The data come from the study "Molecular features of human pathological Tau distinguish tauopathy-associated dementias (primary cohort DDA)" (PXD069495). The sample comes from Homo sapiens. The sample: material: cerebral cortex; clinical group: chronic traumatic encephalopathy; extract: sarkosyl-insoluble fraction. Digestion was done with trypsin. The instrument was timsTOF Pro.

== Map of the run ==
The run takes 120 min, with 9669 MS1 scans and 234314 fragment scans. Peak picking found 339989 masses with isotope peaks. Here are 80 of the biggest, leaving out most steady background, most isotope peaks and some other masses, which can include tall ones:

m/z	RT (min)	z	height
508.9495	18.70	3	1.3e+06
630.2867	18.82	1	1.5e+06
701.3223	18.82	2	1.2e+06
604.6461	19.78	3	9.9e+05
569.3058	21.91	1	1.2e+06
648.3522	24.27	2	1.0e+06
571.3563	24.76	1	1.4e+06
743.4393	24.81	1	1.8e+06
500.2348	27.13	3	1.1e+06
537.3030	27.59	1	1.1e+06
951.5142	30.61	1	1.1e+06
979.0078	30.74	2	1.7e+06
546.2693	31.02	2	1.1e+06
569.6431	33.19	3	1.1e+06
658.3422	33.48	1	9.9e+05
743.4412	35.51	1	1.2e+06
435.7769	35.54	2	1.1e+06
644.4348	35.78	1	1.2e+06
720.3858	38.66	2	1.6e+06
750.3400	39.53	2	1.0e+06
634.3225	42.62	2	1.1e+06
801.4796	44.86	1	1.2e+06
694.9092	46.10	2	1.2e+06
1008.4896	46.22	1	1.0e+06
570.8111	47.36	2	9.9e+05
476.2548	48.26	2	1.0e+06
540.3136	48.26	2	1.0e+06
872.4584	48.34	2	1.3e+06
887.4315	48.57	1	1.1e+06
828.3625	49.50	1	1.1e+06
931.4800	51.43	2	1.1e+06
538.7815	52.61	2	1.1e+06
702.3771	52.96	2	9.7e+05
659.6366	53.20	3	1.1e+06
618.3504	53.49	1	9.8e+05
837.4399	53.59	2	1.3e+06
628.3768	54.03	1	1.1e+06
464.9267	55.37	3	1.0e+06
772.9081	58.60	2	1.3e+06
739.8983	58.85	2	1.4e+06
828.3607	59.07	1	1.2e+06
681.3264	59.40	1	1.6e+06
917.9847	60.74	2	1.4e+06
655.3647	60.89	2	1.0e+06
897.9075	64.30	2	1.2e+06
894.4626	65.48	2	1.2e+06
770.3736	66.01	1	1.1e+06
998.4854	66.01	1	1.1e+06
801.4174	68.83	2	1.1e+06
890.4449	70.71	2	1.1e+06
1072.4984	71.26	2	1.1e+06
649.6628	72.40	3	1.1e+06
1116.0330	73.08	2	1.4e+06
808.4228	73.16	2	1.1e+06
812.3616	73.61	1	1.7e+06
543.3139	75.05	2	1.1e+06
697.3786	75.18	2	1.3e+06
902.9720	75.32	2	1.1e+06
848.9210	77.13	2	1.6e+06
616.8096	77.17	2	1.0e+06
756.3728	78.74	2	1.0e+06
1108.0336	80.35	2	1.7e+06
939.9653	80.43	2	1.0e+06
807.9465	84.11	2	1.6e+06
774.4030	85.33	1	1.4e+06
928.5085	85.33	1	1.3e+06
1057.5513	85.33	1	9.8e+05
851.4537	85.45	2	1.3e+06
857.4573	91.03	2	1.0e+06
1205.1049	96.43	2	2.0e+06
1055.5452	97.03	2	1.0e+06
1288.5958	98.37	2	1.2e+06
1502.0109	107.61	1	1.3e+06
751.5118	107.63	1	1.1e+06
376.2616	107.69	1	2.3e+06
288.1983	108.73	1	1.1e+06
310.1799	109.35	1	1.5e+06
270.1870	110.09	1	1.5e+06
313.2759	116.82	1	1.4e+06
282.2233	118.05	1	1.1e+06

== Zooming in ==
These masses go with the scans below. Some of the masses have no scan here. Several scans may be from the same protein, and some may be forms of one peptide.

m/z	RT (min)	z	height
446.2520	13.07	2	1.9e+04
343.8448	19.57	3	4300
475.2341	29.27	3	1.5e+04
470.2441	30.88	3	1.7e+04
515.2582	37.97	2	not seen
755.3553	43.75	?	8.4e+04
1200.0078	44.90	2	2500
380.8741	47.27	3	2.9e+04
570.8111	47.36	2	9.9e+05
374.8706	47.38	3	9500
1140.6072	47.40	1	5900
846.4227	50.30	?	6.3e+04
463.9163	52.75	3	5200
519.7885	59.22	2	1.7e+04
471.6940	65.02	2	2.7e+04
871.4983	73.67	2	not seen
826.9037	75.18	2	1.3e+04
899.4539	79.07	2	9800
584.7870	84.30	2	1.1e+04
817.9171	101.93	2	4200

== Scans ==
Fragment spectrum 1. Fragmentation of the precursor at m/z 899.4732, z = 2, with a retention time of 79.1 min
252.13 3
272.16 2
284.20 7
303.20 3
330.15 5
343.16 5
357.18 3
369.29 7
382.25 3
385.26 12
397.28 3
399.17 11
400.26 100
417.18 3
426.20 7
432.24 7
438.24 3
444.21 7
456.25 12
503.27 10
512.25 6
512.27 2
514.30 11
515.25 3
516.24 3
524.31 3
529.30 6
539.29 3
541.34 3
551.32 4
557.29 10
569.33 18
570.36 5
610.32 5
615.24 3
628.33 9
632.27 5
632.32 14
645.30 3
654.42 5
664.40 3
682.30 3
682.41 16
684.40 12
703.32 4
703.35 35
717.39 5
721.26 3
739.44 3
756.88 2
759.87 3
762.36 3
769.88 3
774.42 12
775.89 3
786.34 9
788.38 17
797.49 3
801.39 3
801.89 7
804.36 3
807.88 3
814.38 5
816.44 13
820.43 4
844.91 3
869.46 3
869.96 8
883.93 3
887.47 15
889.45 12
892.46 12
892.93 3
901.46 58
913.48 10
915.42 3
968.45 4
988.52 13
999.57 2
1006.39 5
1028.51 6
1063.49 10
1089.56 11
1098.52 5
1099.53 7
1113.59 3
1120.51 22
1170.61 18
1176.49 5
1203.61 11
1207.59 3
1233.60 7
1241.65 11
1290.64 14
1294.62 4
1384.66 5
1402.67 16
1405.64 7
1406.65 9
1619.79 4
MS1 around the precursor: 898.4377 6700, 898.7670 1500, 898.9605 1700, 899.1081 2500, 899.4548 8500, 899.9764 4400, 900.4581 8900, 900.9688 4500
Fragment annotation: [(385.26, "y3 +PLR"), (514.30, "y4 +E"), (684.40, "y6 +GL"), (797.49, "y7 +L"), (1113.59, "y10 +DNS"), (1170.61, "y11 +G"), (1241.65, "y12 +A"), (820.43, "y16(2+)"), (272.16, "b3 +SAL"), (444.21, "b5 +GD"), (557.29, "b6 +L"), (628.33, "b7 +A"), (426.20, "b5-H2O"), (539.29, "b6-H2O"), (610.32, "b7-H2O"), (529.30, "a6")]
Top candidate: SALGDLAGDNSLGLEPLR
Probability: 0.90
Next best: none
Source protein: E3 ubiquitin-protein ligase RNF130 (RNF130, Q86XS8)

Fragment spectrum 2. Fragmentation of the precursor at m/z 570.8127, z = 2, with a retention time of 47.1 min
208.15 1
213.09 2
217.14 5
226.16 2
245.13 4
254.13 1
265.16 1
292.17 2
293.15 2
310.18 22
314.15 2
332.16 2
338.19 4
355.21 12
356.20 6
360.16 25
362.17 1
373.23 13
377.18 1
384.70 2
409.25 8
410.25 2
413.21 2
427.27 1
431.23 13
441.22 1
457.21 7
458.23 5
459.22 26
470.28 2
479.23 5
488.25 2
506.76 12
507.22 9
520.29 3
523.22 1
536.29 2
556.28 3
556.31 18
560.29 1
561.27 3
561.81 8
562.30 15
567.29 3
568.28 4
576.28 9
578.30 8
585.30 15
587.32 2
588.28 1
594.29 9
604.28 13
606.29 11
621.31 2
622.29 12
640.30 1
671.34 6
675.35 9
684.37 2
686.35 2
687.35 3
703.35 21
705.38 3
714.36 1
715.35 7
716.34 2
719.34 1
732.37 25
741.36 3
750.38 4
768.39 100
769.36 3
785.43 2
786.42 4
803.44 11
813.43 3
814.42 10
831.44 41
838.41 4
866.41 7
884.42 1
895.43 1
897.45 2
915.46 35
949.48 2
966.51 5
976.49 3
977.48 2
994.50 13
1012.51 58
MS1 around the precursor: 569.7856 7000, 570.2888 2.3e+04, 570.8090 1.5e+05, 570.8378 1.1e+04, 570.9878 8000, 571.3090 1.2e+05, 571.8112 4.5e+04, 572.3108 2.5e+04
Fragment annotation: [(310.18, "y2 +YK"), (409.25, "y3 +V"), (556.31, "y4 +F"), (671.34, "y5 +D"), (768.39, "y6 +P"), (384.70, "y6(2+)"), (915.46, "y7 +F"), (458.23, "y7(2+)"), (1012.51, "y8 +P"), (506.76, "y8(2+)"), (226.16, "b2 +KP"), (373.23, "b3 +F"), (470.28, "b4 +P"), (585.30, "b5 +D"), (293.15, "b5(2+)"), (732.37, "b6 +F"), (831.44, "b7 +V"), (994.50, "b8 +Y"), (292.17, "y2-H2O"), (750.38, "y6-H2O"), (897.45, "y7-H2O"), (208.15, "b2-H2O"), (355.21, "b3-H2O"), (356.20, "b3-NH3"), (567.29, "b5-H2O"), (568.28, "b5-NH3"), (714.36, "b6-H2O"), (715.35, "b6-NH3"), (813.43, "b7-H2O"), (814.42, "b7-NH3"), (976.49, "b8-H2O"), (977.48, "b8-NH3"), (803.44, "a7"), (966.51, "a8"), (561.81, "p-H2O(2+)"), (562.30, "p-NH3(2+)"), (213.09, "int PD"), (217.14, "int PF-CO"), (245.13, "int PF"), (360.16, "int FPD"), (362.17, "int DFV"), (457.21, "int PFPD"), (459.22, "int PDFV"), (507.22, "int FPDF"), (604.28, "int PFPDF"), (622.29, "int PDFVY"), (703.35, "int PFPDFV")]
Top candidate: KPFPDFVYK
Probability: 0.99
Next best: none
Source protein: Dihydropyrimidinase-related protein 2 (DPYSL2, Q16555)

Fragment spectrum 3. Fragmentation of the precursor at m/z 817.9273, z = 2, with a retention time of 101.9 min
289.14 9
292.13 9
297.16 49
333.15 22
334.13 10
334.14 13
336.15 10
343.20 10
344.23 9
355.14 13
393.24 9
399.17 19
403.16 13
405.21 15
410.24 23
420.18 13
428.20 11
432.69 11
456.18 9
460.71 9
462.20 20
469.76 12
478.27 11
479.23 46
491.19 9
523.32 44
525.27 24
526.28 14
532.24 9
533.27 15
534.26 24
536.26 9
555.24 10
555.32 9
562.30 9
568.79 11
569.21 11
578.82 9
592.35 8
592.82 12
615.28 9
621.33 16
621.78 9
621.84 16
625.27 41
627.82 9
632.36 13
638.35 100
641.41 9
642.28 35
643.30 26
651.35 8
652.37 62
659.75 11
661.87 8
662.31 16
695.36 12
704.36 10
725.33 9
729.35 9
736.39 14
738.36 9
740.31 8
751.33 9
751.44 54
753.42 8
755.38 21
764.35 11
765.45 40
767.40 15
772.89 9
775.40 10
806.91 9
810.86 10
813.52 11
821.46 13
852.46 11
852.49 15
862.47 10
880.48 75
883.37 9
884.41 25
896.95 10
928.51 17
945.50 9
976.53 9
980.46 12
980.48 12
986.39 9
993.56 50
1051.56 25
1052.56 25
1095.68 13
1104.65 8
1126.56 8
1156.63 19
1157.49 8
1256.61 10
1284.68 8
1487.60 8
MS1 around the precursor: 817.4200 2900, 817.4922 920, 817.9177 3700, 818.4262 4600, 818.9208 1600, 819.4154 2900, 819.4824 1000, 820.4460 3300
Fragment annotation: [(479.23, "y4"), (642.28, "y5 +Y"), (755.38, "y6 +L"), (884.41, "y7 +E"), (525.27, "b5"), (638.35, "b6 +L"), (751.44, "b7 +L"), (880.48, "b8 +E"), (993.56, "b9 +L"), (1156.63, "b10 +Y"), (1284.68, "b11 +Q"), (333.15, "y3-H2O"), (334.14, "y3-NH3"), (462.20, "y4-NH3"), (625.27, "y5-NH3"), (738.36, "y6-NH3"), (980.46, "y8-NH3"), (621.33, "b6-NH3"), (862.47, "b8-H2O"), (976.53, "b9-NH3"), (297.16, "int PAQ"), (405.21, "int LYQ"), (410.24, "int LPAQ"), (523.32, "int PAQLL"), (533.27, "int LYQQ"), (534.26, "int ELYQ"), (652.37, "int PAQLLE")]
Top candidate: DLPAQLLELYQQGF
Probability: 0.99
Next best: none
Source protein: Raftlin (RFTN1, Q14699)

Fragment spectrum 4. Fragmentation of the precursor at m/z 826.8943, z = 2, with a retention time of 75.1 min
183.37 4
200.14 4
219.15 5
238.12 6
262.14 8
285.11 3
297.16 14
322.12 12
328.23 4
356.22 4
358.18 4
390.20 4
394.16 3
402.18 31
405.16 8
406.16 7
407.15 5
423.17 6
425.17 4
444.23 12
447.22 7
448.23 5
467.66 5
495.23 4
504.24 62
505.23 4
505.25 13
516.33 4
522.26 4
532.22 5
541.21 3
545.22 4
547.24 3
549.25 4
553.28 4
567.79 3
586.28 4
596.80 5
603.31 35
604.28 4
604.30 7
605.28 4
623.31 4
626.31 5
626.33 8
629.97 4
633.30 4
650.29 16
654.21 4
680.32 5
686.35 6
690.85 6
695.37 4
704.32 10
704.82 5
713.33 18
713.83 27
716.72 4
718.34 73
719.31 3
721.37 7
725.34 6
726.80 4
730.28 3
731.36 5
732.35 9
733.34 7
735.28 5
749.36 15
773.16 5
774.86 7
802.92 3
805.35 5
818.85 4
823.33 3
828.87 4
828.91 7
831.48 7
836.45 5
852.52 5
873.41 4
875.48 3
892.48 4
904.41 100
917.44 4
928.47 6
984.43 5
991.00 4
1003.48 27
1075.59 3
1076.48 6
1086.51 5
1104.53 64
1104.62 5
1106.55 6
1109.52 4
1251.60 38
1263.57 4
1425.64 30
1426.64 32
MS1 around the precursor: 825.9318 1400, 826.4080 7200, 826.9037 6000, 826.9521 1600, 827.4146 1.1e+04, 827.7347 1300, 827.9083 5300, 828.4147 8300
Fragment annotation: [(262.14, "y2 +DK"), (390.20, "y3 +Q"), (447.22, "y4 +G"), (504.24, "y5 +G"), (603.31, "y6 +V"), (718.34, "y7 +D"), (904.41, "y8 +W"), (1003.48, "y9 +V"), (1104.53, "y10 +T"), (1251.60, "y11 +F"), (626.31, "y11(2+)"), (1425.64, "y12 +C[Propionamide]"), (713.33, "y12(2+)"), (402.18, "b3 +NIC[Propionamide]"), (549.25, "b4 +F"), (650.29, "b5 +T"), (749.36, "b6 +V"), (1263.57, "b11"), (586.28, "y6-NH3"), (1086.51, "y10-H2O"), (704.32, "y12-H2O(2+)"), (704.82, "y12-NH3(2+)"), (532.22, "b4-NH3"), (731.36, "b6-H2O"), (732.35, "b6-NH3"), (917.44, "b7-H2O"), (200.14, "a2"), (721.37, "a6"), (322.12, "int C[Propionamide]F"), (423.17, "int C[Propionamide]FT"), (713.83, "y12(2+) M+1"), (1426.64, "y12 M+1")]
Top candidate: NIC[Propionamide]FTVWDVGGQDK
Probability: 0.99
Next best: none
Source protein: ADP-ribosylation factor 5 (ARF5, P84085)

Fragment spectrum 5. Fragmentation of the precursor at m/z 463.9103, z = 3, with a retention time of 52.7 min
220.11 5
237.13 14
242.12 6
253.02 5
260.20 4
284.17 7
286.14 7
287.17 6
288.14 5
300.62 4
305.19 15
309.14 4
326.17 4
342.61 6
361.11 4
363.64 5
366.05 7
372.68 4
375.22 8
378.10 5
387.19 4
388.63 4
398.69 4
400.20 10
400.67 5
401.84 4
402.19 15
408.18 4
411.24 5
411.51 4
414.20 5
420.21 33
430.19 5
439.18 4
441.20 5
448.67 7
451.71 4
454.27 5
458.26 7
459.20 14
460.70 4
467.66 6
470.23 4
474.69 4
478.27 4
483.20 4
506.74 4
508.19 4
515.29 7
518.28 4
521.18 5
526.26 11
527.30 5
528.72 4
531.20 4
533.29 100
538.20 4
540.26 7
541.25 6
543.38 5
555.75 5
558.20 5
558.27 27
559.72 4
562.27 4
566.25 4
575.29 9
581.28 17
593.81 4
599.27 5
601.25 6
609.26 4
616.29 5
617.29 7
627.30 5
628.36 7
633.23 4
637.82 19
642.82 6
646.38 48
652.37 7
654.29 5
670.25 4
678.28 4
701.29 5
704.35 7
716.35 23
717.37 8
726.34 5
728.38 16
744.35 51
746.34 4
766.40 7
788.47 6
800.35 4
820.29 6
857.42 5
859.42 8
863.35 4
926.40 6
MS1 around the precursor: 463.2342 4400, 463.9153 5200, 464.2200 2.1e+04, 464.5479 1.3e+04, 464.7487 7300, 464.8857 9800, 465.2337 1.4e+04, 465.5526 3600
Fragment annotation: [(305.19, "y3 +GTK"), (420.21, "y4 +D"), (533.29, "y5 +L"), (646.38, "y6 +L"), (237.13, "b2 +VH"), (400.20, "b3 +Y"), (558.27, "b5 +TG"), (744.35, "b6 +W"), (372.68, "b6(2+)"), (857.42, "b7 +L"), (287.17, "y3-H2O"), (402.19, "y4-H2O"), (515.29, "y5-H2O"), (628.36, "y6-H2O"), (242.12, "b4-H2O(2+)"), (540.26, "b5-H2O"), (726.34, "b6-H2O"), (716.35, "a6"), (286.14, "int LDG"), (387.19, "int LDGT"), (459.20, "int HYTG")]
Top candidate: VHYTGWLLDGTK
Probability: 0.99
Next best: none
Source protein: Peptidyl-prolyl cis-trans isomerase FKBP4 (FKBP4, Q02790)

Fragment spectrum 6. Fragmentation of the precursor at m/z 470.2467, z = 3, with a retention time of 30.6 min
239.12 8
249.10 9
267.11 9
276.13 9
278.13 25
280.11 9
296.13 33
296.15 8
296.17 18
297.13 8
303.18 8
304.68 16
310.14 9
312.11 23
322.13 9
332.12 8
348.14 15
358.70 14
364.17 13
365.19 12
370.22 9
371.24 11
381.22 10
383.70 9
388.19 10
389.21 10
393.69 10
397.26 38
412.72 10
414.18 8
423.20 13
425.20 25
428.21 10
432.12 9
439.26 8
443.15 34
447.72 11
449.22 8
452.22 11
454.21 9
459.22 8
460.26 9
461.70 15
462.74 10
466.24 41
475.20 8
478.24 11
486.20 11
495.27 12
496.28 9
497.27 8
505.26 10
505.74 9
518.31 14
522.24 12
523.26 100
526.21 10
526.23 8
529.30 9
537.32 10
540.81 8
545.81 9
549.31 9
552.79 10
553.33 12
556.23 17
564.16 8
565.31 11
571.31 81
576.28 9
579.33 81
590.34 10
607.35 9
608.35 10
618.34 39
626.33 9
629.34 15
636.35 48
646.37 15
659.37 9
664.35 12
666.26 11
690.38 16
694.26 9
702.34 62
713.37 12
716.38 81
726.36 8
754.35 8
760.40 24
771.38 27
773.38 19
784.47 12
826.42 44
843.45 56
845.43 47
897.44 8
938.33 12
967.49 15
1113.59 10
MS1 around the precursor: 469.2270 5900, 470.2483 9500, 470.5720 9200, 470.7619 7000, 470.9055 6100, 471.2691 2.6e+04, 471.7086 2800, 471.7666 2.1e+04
Fragment annotation: [(397.26, "y3 +HLK"), (571.31, "y4 +C[Propionamide]"), (702.34, "y5 +M"), (773.38, "y6 +A"), (1113.59, "y9 +LNL"), (296.13, "b3 +ASH"), (523.26, "b5 +LN"), (636.35, "b6 +L"), (278.13, "b3-H2O"), (505.26, "b5-H2O"), (618.34, "b6-H2O"), (495.27, "a5"), (608.35, "a6"), (365.19, "int HLN"), (425.20, "int C[Propionamide]HL"), (443.15, "int MC[Propionamide]H"), (452.22, "int SHLN")]
Top candidate: ASHLNLAMC[Propionamide]HLK
Probability: 0.99
Next best: none
Source protein: Peptidyl-prolyl cis-trans isomerase FKBP4 (FKBP4, Q02790)

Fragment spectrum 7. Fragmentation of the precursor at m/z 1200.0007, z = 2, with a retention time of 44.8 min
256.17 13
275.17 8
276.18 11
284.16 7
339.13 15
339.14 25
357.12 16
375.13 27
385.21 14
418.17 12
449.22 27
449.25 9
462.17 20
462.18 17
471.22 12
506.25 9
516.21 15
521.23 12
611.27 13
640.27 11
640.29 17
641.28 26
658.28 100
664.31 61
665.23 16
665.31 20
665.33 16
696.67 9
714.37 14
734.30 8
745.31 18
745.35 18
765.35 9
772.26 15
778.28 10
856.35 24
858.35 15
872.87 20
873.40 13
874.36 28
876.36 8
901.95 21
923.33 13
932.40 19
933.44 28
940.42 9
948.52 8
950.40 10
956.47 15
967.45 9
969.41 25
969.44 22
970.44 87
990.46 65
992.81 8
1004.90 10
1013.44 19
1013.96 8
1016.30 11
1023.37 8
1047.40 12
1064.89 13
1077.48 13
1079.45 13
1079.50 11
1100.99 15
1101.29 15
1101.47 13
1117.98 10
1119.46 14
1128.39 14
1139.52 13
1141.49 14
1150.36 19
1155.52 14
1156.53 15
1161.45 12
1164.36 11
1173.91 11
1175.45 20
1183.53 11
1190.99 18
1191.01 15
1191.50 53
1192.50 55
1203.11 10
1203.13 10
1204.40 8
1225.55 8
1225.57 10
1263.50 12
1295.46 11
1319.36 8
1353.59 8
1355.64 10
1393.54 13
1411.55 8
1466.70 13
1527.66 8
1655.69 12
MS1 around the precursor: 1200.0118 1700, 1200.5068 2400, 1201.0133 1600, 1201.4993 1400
Fragment annotation: [(275.17, "y3 +GAK"), (449.22, "y4 +C[Propionamide]"), (664.31, "y6 +NT"), (765.35, "y7 +T"), (933.44, "y9 +PA"), (990.46, "y10 +G"), (1077.48, "y11 +S"), (1353.59, "y13 +EF"), (969.44, "y19(2+)"), (375.13, "b3 +EAC[Propionamide]"), (462.17, "b4 +S"), (658.28, "b6 +PV"), (745.31, "b7 +S"), (874.36, "b8 +E"), (1175.45, "b11 +GDE"), (357.12, "b3-H2O"), (640.27, "b6-H2O"), (856.35, "b8-H2O"), (1191.01, "p-H2O(2+)"), (1191.50, "p-NH3(2+)"), (284.16, "int SPV")]
Top candidate: EAC[Propionamide]SPVSEGDEFSGPATNTC[Propionamide]GAK
Probability: 0.90
Next best: none
Source protein: Solute carrier family 7 member 14 (SLC7A14, Q8TBB6)

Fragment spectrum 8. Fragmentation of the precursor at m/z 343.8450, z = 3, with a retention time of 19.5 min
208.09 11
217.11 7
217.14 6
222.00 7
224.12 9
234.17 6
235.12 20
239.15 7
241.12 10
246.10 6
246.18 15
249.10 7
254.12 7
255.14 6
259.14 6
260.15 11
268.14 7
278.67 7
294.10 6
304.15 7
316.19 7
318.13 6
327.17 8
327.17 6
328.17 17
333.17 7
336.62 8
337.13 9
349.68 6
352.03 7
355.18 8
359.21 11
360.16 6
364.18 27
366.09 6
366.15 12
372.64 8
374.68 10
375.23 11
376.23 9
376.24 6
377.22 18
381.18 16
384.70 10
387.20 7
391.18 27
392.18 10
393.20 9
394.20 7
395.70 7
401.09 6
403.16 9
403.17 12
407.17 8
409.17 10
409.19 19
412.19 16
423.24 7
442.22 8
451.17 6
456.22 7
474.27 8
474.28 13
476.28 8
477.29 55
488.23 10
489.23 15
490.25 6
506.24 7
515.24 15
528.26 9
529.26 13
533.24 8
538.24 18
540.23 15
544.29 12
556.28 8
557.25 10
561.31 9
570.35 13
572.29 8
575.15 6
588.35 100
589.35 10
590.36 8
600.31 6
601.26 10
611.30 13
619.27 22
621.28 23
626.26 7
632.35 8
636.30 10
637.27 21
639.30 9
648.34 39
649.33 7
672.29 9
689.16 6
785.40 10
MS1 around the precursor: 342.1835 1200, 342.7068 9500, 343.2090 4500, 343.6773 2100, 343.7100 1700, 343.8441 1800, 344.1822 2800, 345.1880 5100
Fragment annotation: [(246.18, "y2 +VK"), (377.22, "y3 +M"), (474.27, "y4 +P"), (561.31, "y5 +S"), (648.34, "y6 +S"), (785.40, "y7 +H"), (393.20, "y7(2+)"), (442.22, "b8(2+)"), (359.21, "y3-H2O"), (364.18, "b3-H2O"), (538.24, "b5-H2O")]
Top candidate: FPHSSPMVK
Probability: 0.90
Next best: none
Source protein: Diacylglycerol kinase beta (DGKB, Q9Y6T7)

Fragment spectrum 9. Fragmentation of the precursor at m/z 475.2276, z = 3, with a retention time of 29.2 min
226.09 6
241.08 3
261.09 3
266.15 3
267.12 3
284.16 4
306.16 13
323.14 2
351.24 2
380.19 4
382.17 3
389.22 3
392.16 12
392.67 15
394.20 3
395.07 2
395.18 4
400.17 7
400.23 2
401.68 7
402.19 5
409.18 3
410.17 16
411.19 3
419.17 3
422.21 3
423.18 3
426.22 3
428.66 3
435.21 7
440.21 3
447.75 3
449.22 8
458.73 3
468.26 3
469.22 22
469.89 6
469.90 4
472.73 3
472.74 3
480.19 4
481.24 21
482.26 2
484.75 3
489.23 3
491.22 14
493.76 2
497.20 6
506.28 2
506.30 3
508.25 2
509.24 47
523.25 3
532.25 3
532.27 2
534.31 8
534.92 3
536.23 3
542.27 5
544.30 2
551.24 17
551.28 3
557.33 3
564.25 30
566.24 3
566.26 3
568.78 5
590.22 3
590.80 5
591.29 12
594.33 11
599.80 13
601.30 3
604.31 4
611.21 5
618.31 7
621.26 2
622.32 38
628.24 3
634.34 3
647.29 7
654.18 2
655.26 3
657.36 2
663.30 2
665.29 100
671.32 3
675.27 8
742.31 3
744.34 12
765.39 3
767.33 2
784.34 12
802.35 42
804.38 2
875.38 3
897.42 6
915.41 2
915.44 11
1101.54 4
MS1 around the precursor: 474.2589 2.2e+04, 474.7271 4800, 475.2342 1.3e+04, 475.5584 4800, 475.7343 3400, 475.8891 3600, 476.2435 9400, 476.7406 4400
Fragment annotation: [(306.16, "y2 +MR"), (435.21, "y3 +E"), (564.25, "y4 +E"), (665.29, "y5 +T"), (802.35, "y6 +H"), (401.68, "y6(2+)"), (915.44, "y7 +L"), (1101.54, "y9 +SV"), (551.28, "y9(2+)"), (599.80, "y10(2+) +P"), (226.09, "b2 +QD[Dehydrated]"), (323.14, "b3 +P"), (410.17, "b4 +S"), (509.24, "b5 +V"), (622.32, "b6 +L"), (380.19, "b7(2+) +H"), (647.29, "y5-H2O"), (784.34, "y6-H2O"), (392.67, "y6-H2O(2+)"), (897.42, "y7-H2O"), (449.22, "y7-H2O(2+)"), (542.27, "y9-H2O(2+)"), (590.80, "y10-H2O(2+)"), (591.29, "y10-NH3(2+)"), (392.16, "b4-H2O"), (491.22, "b5-H2O"), (604.31, "b6-H2O"), (551.24, "b10-NH3(2+)"), (481.24, "a5"), (594.33, "a6"), (469.22, "p-H2O(3+)"), (261.09, "int EM"), (497.20, "int HTEE"), (534.31, "int PSVLH")]
Top candidate: QD[Dehydrated]PSVLHTEEMR
Probability: 0.75
Next best: QDPS[Dehydrated]VLHTEEMR (confidence 0.10); none of these (confidence 0.15)
Positional isomers that this scan does not fully resolve.
Source protein: Hsc70-interacting protein (ST13, P50502) (or a close relative)

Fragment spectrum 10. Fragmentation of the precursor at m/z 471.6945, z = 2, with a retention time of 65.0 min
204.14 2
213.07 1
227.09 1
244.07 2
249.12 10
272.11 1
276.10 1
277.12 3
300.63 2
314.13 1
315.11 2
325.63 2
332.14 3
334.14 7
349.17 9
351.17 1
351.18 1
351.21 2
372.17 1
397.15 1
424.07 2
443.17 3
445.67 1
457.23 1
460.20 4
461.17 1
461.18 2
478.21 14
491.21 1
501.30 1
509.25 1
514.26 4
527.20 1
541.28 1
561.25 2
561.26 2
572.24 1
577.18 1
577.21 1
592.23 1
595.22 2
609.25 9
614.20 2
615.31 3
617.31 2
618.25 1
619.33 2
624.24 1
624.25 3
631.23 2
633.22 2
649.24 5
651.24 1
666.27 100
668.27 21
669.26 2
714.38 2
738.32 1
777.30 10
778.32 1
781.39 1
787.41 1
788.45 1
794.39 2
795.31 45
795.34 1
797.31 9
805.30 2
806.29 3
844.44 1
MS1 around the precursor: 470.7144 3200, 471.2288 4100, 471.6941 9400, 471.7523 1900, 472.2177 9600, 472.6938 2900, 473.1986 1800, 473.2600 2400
Fragment annotation: [(349.17, "y2 +C[Propionamide]R"), (478.21, "y3 +E"), (609.25, "y4 +M"), (666.27, "y5 +G"), (795.31, "y6 +E"), (277.12, "b2 +FE"), (334.14, "b3 +G"), (332.14, "y2-NH3"), (460.20, "y3-H2O"), (461.18, "y3-NH3"), (592.23, "y4-NH3"), (649.24, "y5-NH3"), (777.30, "y6-H2O"), (249.12, "a2")]
Top candidate: FEGMEC[Propionamide]R
Probability: 0.99
Next best: none
Source protein: Dihydropyrimidinase-related protein 2 (DPYSL2, Q16555)

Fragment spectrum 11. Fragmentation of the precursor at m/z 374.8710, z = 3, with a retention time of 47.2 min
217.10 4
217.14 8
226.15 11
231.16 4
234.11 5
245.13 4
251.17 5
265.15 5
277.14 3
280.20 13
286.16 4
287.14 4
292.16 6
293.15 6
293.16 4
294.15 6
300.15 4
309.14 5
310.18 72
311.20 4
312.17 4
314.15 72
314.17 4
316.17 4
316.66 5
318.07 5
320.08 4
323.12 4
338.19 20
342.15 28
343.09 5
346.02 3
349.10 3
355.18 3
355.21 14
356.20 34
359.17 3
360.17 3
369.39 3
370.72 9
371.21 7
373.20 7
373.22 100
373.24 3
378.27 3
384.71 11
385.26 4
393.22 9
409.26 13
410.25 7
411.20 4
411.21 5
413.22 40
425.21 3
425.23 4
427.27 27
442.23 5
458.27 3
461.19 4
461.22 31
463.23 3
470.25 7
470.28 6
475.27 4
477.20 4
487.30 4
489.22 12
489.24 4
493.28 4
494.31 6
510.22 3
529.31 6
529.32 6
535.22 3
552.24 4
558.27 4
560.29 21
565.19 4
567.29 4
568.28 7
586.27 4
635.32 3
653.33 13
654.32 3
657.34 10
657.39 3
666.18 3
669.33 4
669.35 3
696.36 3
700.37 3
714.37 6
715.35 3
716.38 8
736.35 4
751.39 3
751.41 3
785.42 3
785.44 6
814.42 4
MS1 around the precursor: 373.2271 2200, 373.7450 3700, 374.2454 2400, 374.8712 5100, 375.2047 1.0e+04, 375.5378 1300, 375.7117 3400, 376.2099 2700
Against scan 2, the neutral mass is about 18.02 Da lighter. The peaks in common include scan 2's b2, b3, b4 and y2. Shifted by that mass: scan 2's b5 to 567.29, b6 to 714.37, y5 to 653.33.
Fragment annotation: [(310.18, "y2 +YK"), (653.33, "y5 +D[Dehydrated]FV"), (226.15, "b2 +KP"), (373.22, "b3 +F"), (470.28, "b4 +P"), (567.29, "b5 +D[Dehydrated]"), (714.37, "b6 +F"), (292.16, "y2-H2O"), (293.15, "y2-NH3"), (635.32, "y5-H2O"), (489.24, "y8-NH3(2+)"), (355.21, "b3-H2O"), (356.20, "b3-NH3"), (696.36, "b6-H2O"), (342.15, "int FPD[Dehydrated]")]
Top candidate: KPFPD[Dehydrated]FVYK
Probability: 0.75
Next best: none of these (confidence 0.25)
Source protein: Dihydropyrimidinase-related protein 2 (DPYSL2, Q16555), if the peptide is right

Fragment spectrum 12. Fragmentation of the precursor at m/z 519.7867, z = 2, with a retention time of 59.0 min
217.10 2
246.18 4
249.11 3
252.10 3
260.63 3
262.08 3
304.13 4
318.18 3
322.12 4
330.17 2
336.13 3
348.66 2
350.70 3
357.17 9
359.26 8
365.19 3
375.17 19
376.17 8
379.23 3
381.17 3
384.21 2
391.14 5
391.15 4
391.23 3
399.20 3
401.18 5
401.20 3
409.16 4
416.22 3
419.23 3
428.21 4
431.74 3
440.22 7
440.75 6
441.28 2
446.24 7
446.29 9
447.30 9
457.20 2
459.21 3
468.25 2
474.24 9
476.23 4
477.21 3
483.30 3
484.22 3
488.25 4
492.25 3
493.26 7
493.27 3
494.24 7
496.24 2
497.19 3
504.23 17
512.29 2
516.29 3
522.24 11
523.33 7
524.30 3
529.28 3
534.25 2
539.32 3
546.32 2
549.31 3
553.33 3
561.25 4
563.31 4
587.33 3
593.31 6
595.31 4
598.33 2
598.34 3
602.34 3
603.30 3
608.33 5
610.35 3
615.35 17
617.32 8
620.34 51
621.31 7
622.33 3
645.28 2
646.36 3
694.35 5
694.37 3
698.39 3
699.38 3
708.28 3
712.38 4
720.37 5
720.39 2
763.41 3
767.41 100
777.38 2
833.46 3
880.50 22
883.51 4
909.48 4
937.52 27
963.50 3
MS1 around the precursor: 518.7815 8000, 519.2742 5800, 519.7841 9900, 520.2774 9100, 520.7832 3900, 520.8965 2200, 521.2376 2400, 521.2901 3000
Fragment annotation: [(246.18, "y2 +VK"), (359.26, "y3 +L"), (446.29, "y4 +S"), (620.34, "y5 +C[Propionamide]"), (767.41, "y6 +F"), (384.21, "y6(2+)"), (880.50, "y7 +L"), (440.75, "y7(2+)"), (937.52, "y8 +G"), (419.23, "b4"), (602.34, "y5-H2O"), (391.23, "a4"), (318.18, "int GLF"), (375.17, "int C[Propionamide]SL"), (409.16, "int FC[Propionamide]S")]
Top candidate: TGLFC[Propionamide]SLVK
Probability: 0.99
Next best: none
Source protein: Diacylglycerol kinase beta (DGKB, Q9Y6T7)

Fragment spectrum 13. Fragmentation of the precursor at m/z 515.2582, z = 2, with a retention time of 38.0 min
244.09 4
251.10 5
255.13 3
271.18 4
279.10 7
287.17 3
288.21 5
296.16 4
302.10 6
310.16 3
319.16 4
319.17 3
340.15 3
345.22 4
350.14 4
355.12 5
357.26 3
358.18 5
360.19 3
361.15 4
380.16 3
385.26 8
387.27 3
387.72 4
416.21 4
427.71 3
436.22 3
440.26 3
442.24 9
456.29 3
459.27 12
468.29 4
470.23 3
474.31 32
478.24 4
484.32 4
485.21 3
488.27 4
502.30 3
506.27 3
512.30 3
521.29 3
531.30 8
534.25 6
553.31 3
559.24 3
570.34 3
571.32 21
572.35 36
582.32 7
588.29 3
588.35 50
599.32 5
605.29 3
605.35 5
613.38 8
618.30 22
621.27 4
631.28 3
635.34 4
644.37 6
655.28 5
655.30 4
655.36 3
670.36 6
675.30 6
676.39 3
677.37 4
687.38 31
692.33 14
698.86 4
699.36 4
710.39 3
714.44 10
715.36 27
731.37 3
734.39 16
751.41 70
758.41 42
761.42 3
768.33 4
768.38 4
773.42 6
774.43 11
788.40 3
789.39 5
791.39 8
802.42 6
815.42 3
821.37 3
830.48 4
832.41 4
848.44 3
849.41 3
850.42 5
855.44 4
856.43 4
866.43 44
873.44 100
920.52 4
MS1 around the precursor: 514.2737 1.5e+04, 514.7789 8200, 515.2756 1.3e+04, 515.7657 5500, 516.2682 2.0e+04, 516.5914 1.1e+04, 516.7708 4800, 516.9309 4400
Fragment annotation: [(288.21, "y2 +IR"), (387.27, "y3 +V"), (474.31, "y4 +S"), (588.35, "y5 +N"), (751.41, "y6 +Y"), (866.43, "y7 +D"), (279.10, "b2 +YD"), (271.18, "y2-NH3"), (456.29, "y4-H2O"), (570.34, "y5-H2O"), (571.32, "y5-NH3"), (734.39, "y6-NH3"), (848.44, "y7-H2O"), (849.41, "y7-NH3"), (251.10, "a2")]
Top candidate: YDYNSVIR
Probability: 0.99
Next best: none
Source protein: Sorting nexin-9 (SNX9, Q9Y5X1)

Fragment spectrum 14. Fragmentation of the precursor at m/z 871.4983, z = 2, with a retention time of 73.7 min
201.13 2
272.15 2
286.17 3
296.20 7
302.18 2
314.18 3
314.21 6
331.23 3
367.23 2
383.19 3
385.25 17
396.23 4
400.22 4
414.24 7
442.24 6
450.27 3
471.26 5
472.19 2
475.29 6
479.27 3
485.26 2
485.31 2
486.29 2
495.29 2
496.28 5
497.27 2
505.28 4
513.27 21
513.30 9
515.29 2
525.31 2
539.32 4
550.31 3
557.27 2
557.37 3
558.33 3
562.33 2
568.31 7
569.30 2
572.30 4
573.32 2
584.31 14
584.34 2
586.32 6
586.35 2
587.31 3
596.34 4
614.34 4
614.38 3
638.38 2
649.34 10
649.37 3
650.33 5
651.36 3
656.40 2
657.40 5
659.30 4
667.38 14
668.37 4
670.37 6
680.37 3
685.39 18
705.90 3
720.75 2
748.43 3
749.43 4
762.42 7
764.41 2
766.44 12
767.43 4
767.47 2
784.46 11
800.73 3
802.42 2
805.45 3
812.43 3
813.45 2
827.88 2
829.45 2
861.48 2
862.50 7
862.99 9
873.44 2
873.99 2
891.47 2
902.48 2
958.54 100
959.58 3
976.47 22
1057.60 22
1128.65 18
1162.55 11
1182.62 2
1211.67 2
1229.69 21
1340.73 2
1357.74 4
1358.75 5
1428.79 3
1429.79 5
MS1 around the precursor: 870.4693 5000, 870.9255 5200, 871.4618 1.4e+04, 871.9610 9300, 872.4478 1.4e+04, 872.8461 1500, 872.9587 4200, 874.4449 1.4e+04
Fragment annotation: [(331.23, "y3 +ALK"), (475.29, "y5 +GS"), (649.34, "y6 +C[Propionamide]"), (762.42, "y7 +L"), (861.48, "y8 +V"), (958.54, "y9 +P"), (1057.60, "y10 +V"), (1128.65, "y11 +A"), (1229.69, "y12 +T"), (1357.74, "y13 +Q"), (1428.79, "y14 +A"), (314.21, "b3 +VTL"), (385.25, "b4 +A"), (513.30, "b5 +Q"), (614.34, "b6 +T"), (685.39, "b7 +A"), (784.46, "b8 +V"), (471.26, "y9-NH3(2+)"), (1211.67, "y12-H2O"), (1340.73, "y13-NH3"), (670.37, "y13-H2O(2+)"), (705.90, "y14-H2O(2+)"), (813.45, "y16-NH3(2+)"), (296.20, "b3-H2O"), (367.23, "b4-H2O"), (495.29, "b5-H2O"), (496.28, "b5-NH3"), (596.34, "b6-H2O"), (667.38, "b7-H2O"), (668.37, "b7-NH3"), (766.44, "b8-H2O"), (767.43, "b8-NH3"), (586.35, "a6"), (862.50, "p-H2O(2+)"), (862.99, "p-NH3(2+)"), (400.22, "int QTAV"), (414.24, "int TLAQ"), (1358.75, "y13 M+1"), (1429.79, "y14 M+1")]
Top candidate: VTLAQTAVPVLC[Propionamide]GSALK
Probability: 0.99
Next best: none
Source protein: Ribosome-releasing factor 2, mitochondrial (GFM2, Q969S9)

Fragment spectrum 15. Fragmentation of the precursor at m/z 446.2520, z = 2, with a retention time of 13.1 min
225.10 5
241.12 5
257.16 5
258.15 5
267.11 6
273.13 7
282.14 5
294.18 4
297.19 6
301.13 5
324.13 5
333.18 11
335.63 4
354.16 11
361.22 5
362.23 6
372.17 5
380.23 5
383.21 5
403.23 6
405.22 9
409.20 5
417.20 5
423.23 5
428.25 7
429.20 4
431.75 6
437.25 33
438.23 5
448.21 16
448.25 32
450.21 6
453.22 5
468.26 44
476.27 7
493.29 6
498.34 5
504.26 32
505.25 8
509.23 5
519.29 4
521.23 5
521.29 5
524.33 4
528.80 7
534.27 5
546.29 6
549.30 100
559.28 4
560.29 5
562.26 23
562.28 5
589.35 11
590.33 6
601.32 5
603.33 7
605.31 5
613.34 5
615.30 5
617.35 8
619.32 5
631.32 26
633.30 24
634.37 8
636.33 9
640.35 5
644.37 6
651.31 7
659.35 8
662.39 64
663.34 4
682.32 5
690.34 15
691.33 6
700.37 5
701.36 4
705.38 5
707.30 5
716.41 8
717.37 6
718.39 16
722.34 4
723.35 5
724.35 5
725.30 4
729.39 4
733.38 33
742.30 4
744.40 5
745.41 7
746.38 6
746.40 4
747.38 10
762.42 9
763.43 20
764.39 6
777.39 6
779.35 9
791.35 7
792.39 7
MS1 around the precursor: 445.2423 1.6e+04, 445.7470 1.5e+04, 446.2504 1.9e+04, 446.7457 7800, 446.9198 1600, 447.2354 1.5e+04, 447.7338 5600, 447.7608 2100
Fragment annotation: [(361.22, "y3 +SVR"), (448.25, "y4 +S"), (549.30, "y5 +T"), (662.39, "y6 +L"), (763.43, "y7 +T"), (717.37, "b7"), (257.16, "y2-NH3"), (644.37, "y6-H2O"), (745.41, "y7-H2O"), (746.40, "y7-NH3"), (437.25, "p-H2O(2+)")]
Top candidate: QTLTSSVR
Probability: 0.99
Next best: none
Source protein: NADPH--cytochrome P450 reductase (POR, P16435)

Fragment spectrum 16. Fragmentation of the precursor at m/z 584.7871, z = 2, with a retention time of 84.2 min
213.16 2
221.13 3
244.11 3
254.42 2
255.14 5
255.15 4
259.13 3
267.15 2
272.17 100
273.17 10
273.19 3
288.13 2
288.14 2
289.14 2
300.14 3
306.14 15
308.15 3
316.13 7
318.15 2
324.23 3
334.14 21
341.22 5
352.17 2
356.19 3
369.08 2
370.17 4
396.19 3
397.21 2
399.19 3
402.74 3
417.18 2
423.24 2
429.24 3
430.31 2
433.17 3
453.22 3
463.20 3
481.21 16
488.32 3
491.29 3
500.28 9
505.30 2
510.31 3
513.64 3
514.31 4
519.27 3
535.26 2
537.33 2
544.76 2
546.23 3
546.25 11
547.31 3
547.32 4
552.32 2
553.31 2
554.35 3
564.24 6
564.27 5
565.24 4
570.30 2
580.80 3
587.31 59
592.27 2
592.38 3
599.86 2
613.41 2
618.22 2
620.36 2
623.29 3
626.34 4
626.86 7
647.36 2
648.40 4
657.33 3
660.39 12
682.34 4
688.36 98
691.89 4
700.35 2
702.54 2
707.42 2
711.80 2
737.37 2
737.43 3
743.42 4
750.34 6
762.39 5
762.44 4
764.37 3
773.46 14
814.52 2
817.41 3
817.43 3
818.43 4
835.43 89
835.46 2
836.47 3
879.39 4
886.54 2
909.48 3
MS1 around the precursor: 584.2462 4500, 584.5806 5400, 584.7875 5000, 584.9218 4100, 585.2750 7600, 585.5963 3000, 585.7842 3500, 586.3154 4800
Fragment annotation: [(272.17, "y2 +PR"), (500.28, "y4 +LD"), (587.31, "y5 +S"), (688.36, "y6 +T"), (835.43, "y7 +F"), (334.14, "b3 +[Acetyl]-SGF"), (481.21, "b4 +F"), (255.14, "y2-NH3"), (370.17, "y3-NH3"), (817.43, "y7-H2O"), (316.13, "b3-H2O"), (463.20, "b4-H2O"), (564.24, "b5-H2O"), (764.37, "b7-H2O"), (879.39, "b8-H2O"), (306.14, "a3"), (352.17, "int GFF"), (396.19, "int FFT")]
Top candidate: [Acetyl]-SGFFTSLDPR
Probability: 0.99
Next best: none
Source protein: Solute carrier family 7 member 14 (SLC7A14, Q8TBB6)

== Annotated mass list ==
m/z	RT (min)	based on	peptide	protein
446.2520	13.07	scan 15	QTLTSSVR	POR
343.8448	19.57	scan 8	FPHSSPMVK	DGKB
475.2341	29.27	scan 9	QD[Dehydrated]PSVLHTEEMR (site uncertain)	ST13 (or a close relative)
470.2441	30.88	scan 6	ASHLNLAMC[Propionamide]HLK	FKBP4
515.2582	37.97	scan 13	YDYNSVIR	SNX9
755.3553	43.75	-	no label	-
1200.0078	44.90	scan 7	EAC[Propionamide]SPVSEGDEFSGPATNTC[Propionamide]GAK	SLC7A14
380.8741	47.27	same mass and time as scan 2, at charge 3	KPFPDFVYK	DPYSL2
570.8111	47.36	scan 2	KPFPDFVYK	DPYSL2
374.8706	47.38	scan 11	KPFPD[Dehydrated]FVYK (uncertain)	DPYSL2, if the peptide is right
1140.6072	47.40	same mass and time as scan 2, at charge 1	KPFPDFVYK	DPYSL2
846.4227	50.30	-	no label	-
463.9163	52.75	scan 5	VHYTGWLLDGTK	FKBP4
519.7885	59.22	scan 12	TGLFC[Propionamide]SLVK	DGKB
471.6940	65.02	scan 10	FEGMEC[Propionamide]R	DPYSL2
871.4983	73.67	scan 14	VTLAQTAVPVLC[Propionamide]GSALK	GFM2
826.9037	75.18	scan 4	NIC[Propionamide]FTVWDVGGQDK	ARF5
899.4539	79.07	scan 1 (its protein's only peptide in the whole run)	SALGDLAGDNSLGLEPLR	RNF130 (rests on one peptide)
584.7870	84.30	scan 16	[Acetyl]-SGFFTSLDPR	SLC7A14
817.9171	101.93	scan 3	DLPAQLLELYQQGF	RFTN1

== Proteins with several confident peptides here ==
- Scans 2 and 10: 2 peptides of Dihydropyrimidinase-related protein 2 (DPYSL2, Q16555). These scans cover residues 434-440 and 472-480 of its 572 residues. Scan 11 may belong here too.
- Scans 5 and 6: 2 peptides of Peptidyl-prolyl cis-trans isomerase FKBP4 (FKBP4, Q02790). These scans cover residues 55-66 and 320-331 of its 459 residues.
- Scans 7 and 16: 2 peptides of Solute carrier family 7 member 14 (SLC7A14, Q8TBB6). These scans cover residues 2-11 and 462-484 of its 771 residues.
- Scans 8 and 12: 2 peptides of Diacylglycerol kinase beta (DGKB, Q9Y6T7). These scans cover residues 91-99 and 788-796 of its 804 residues.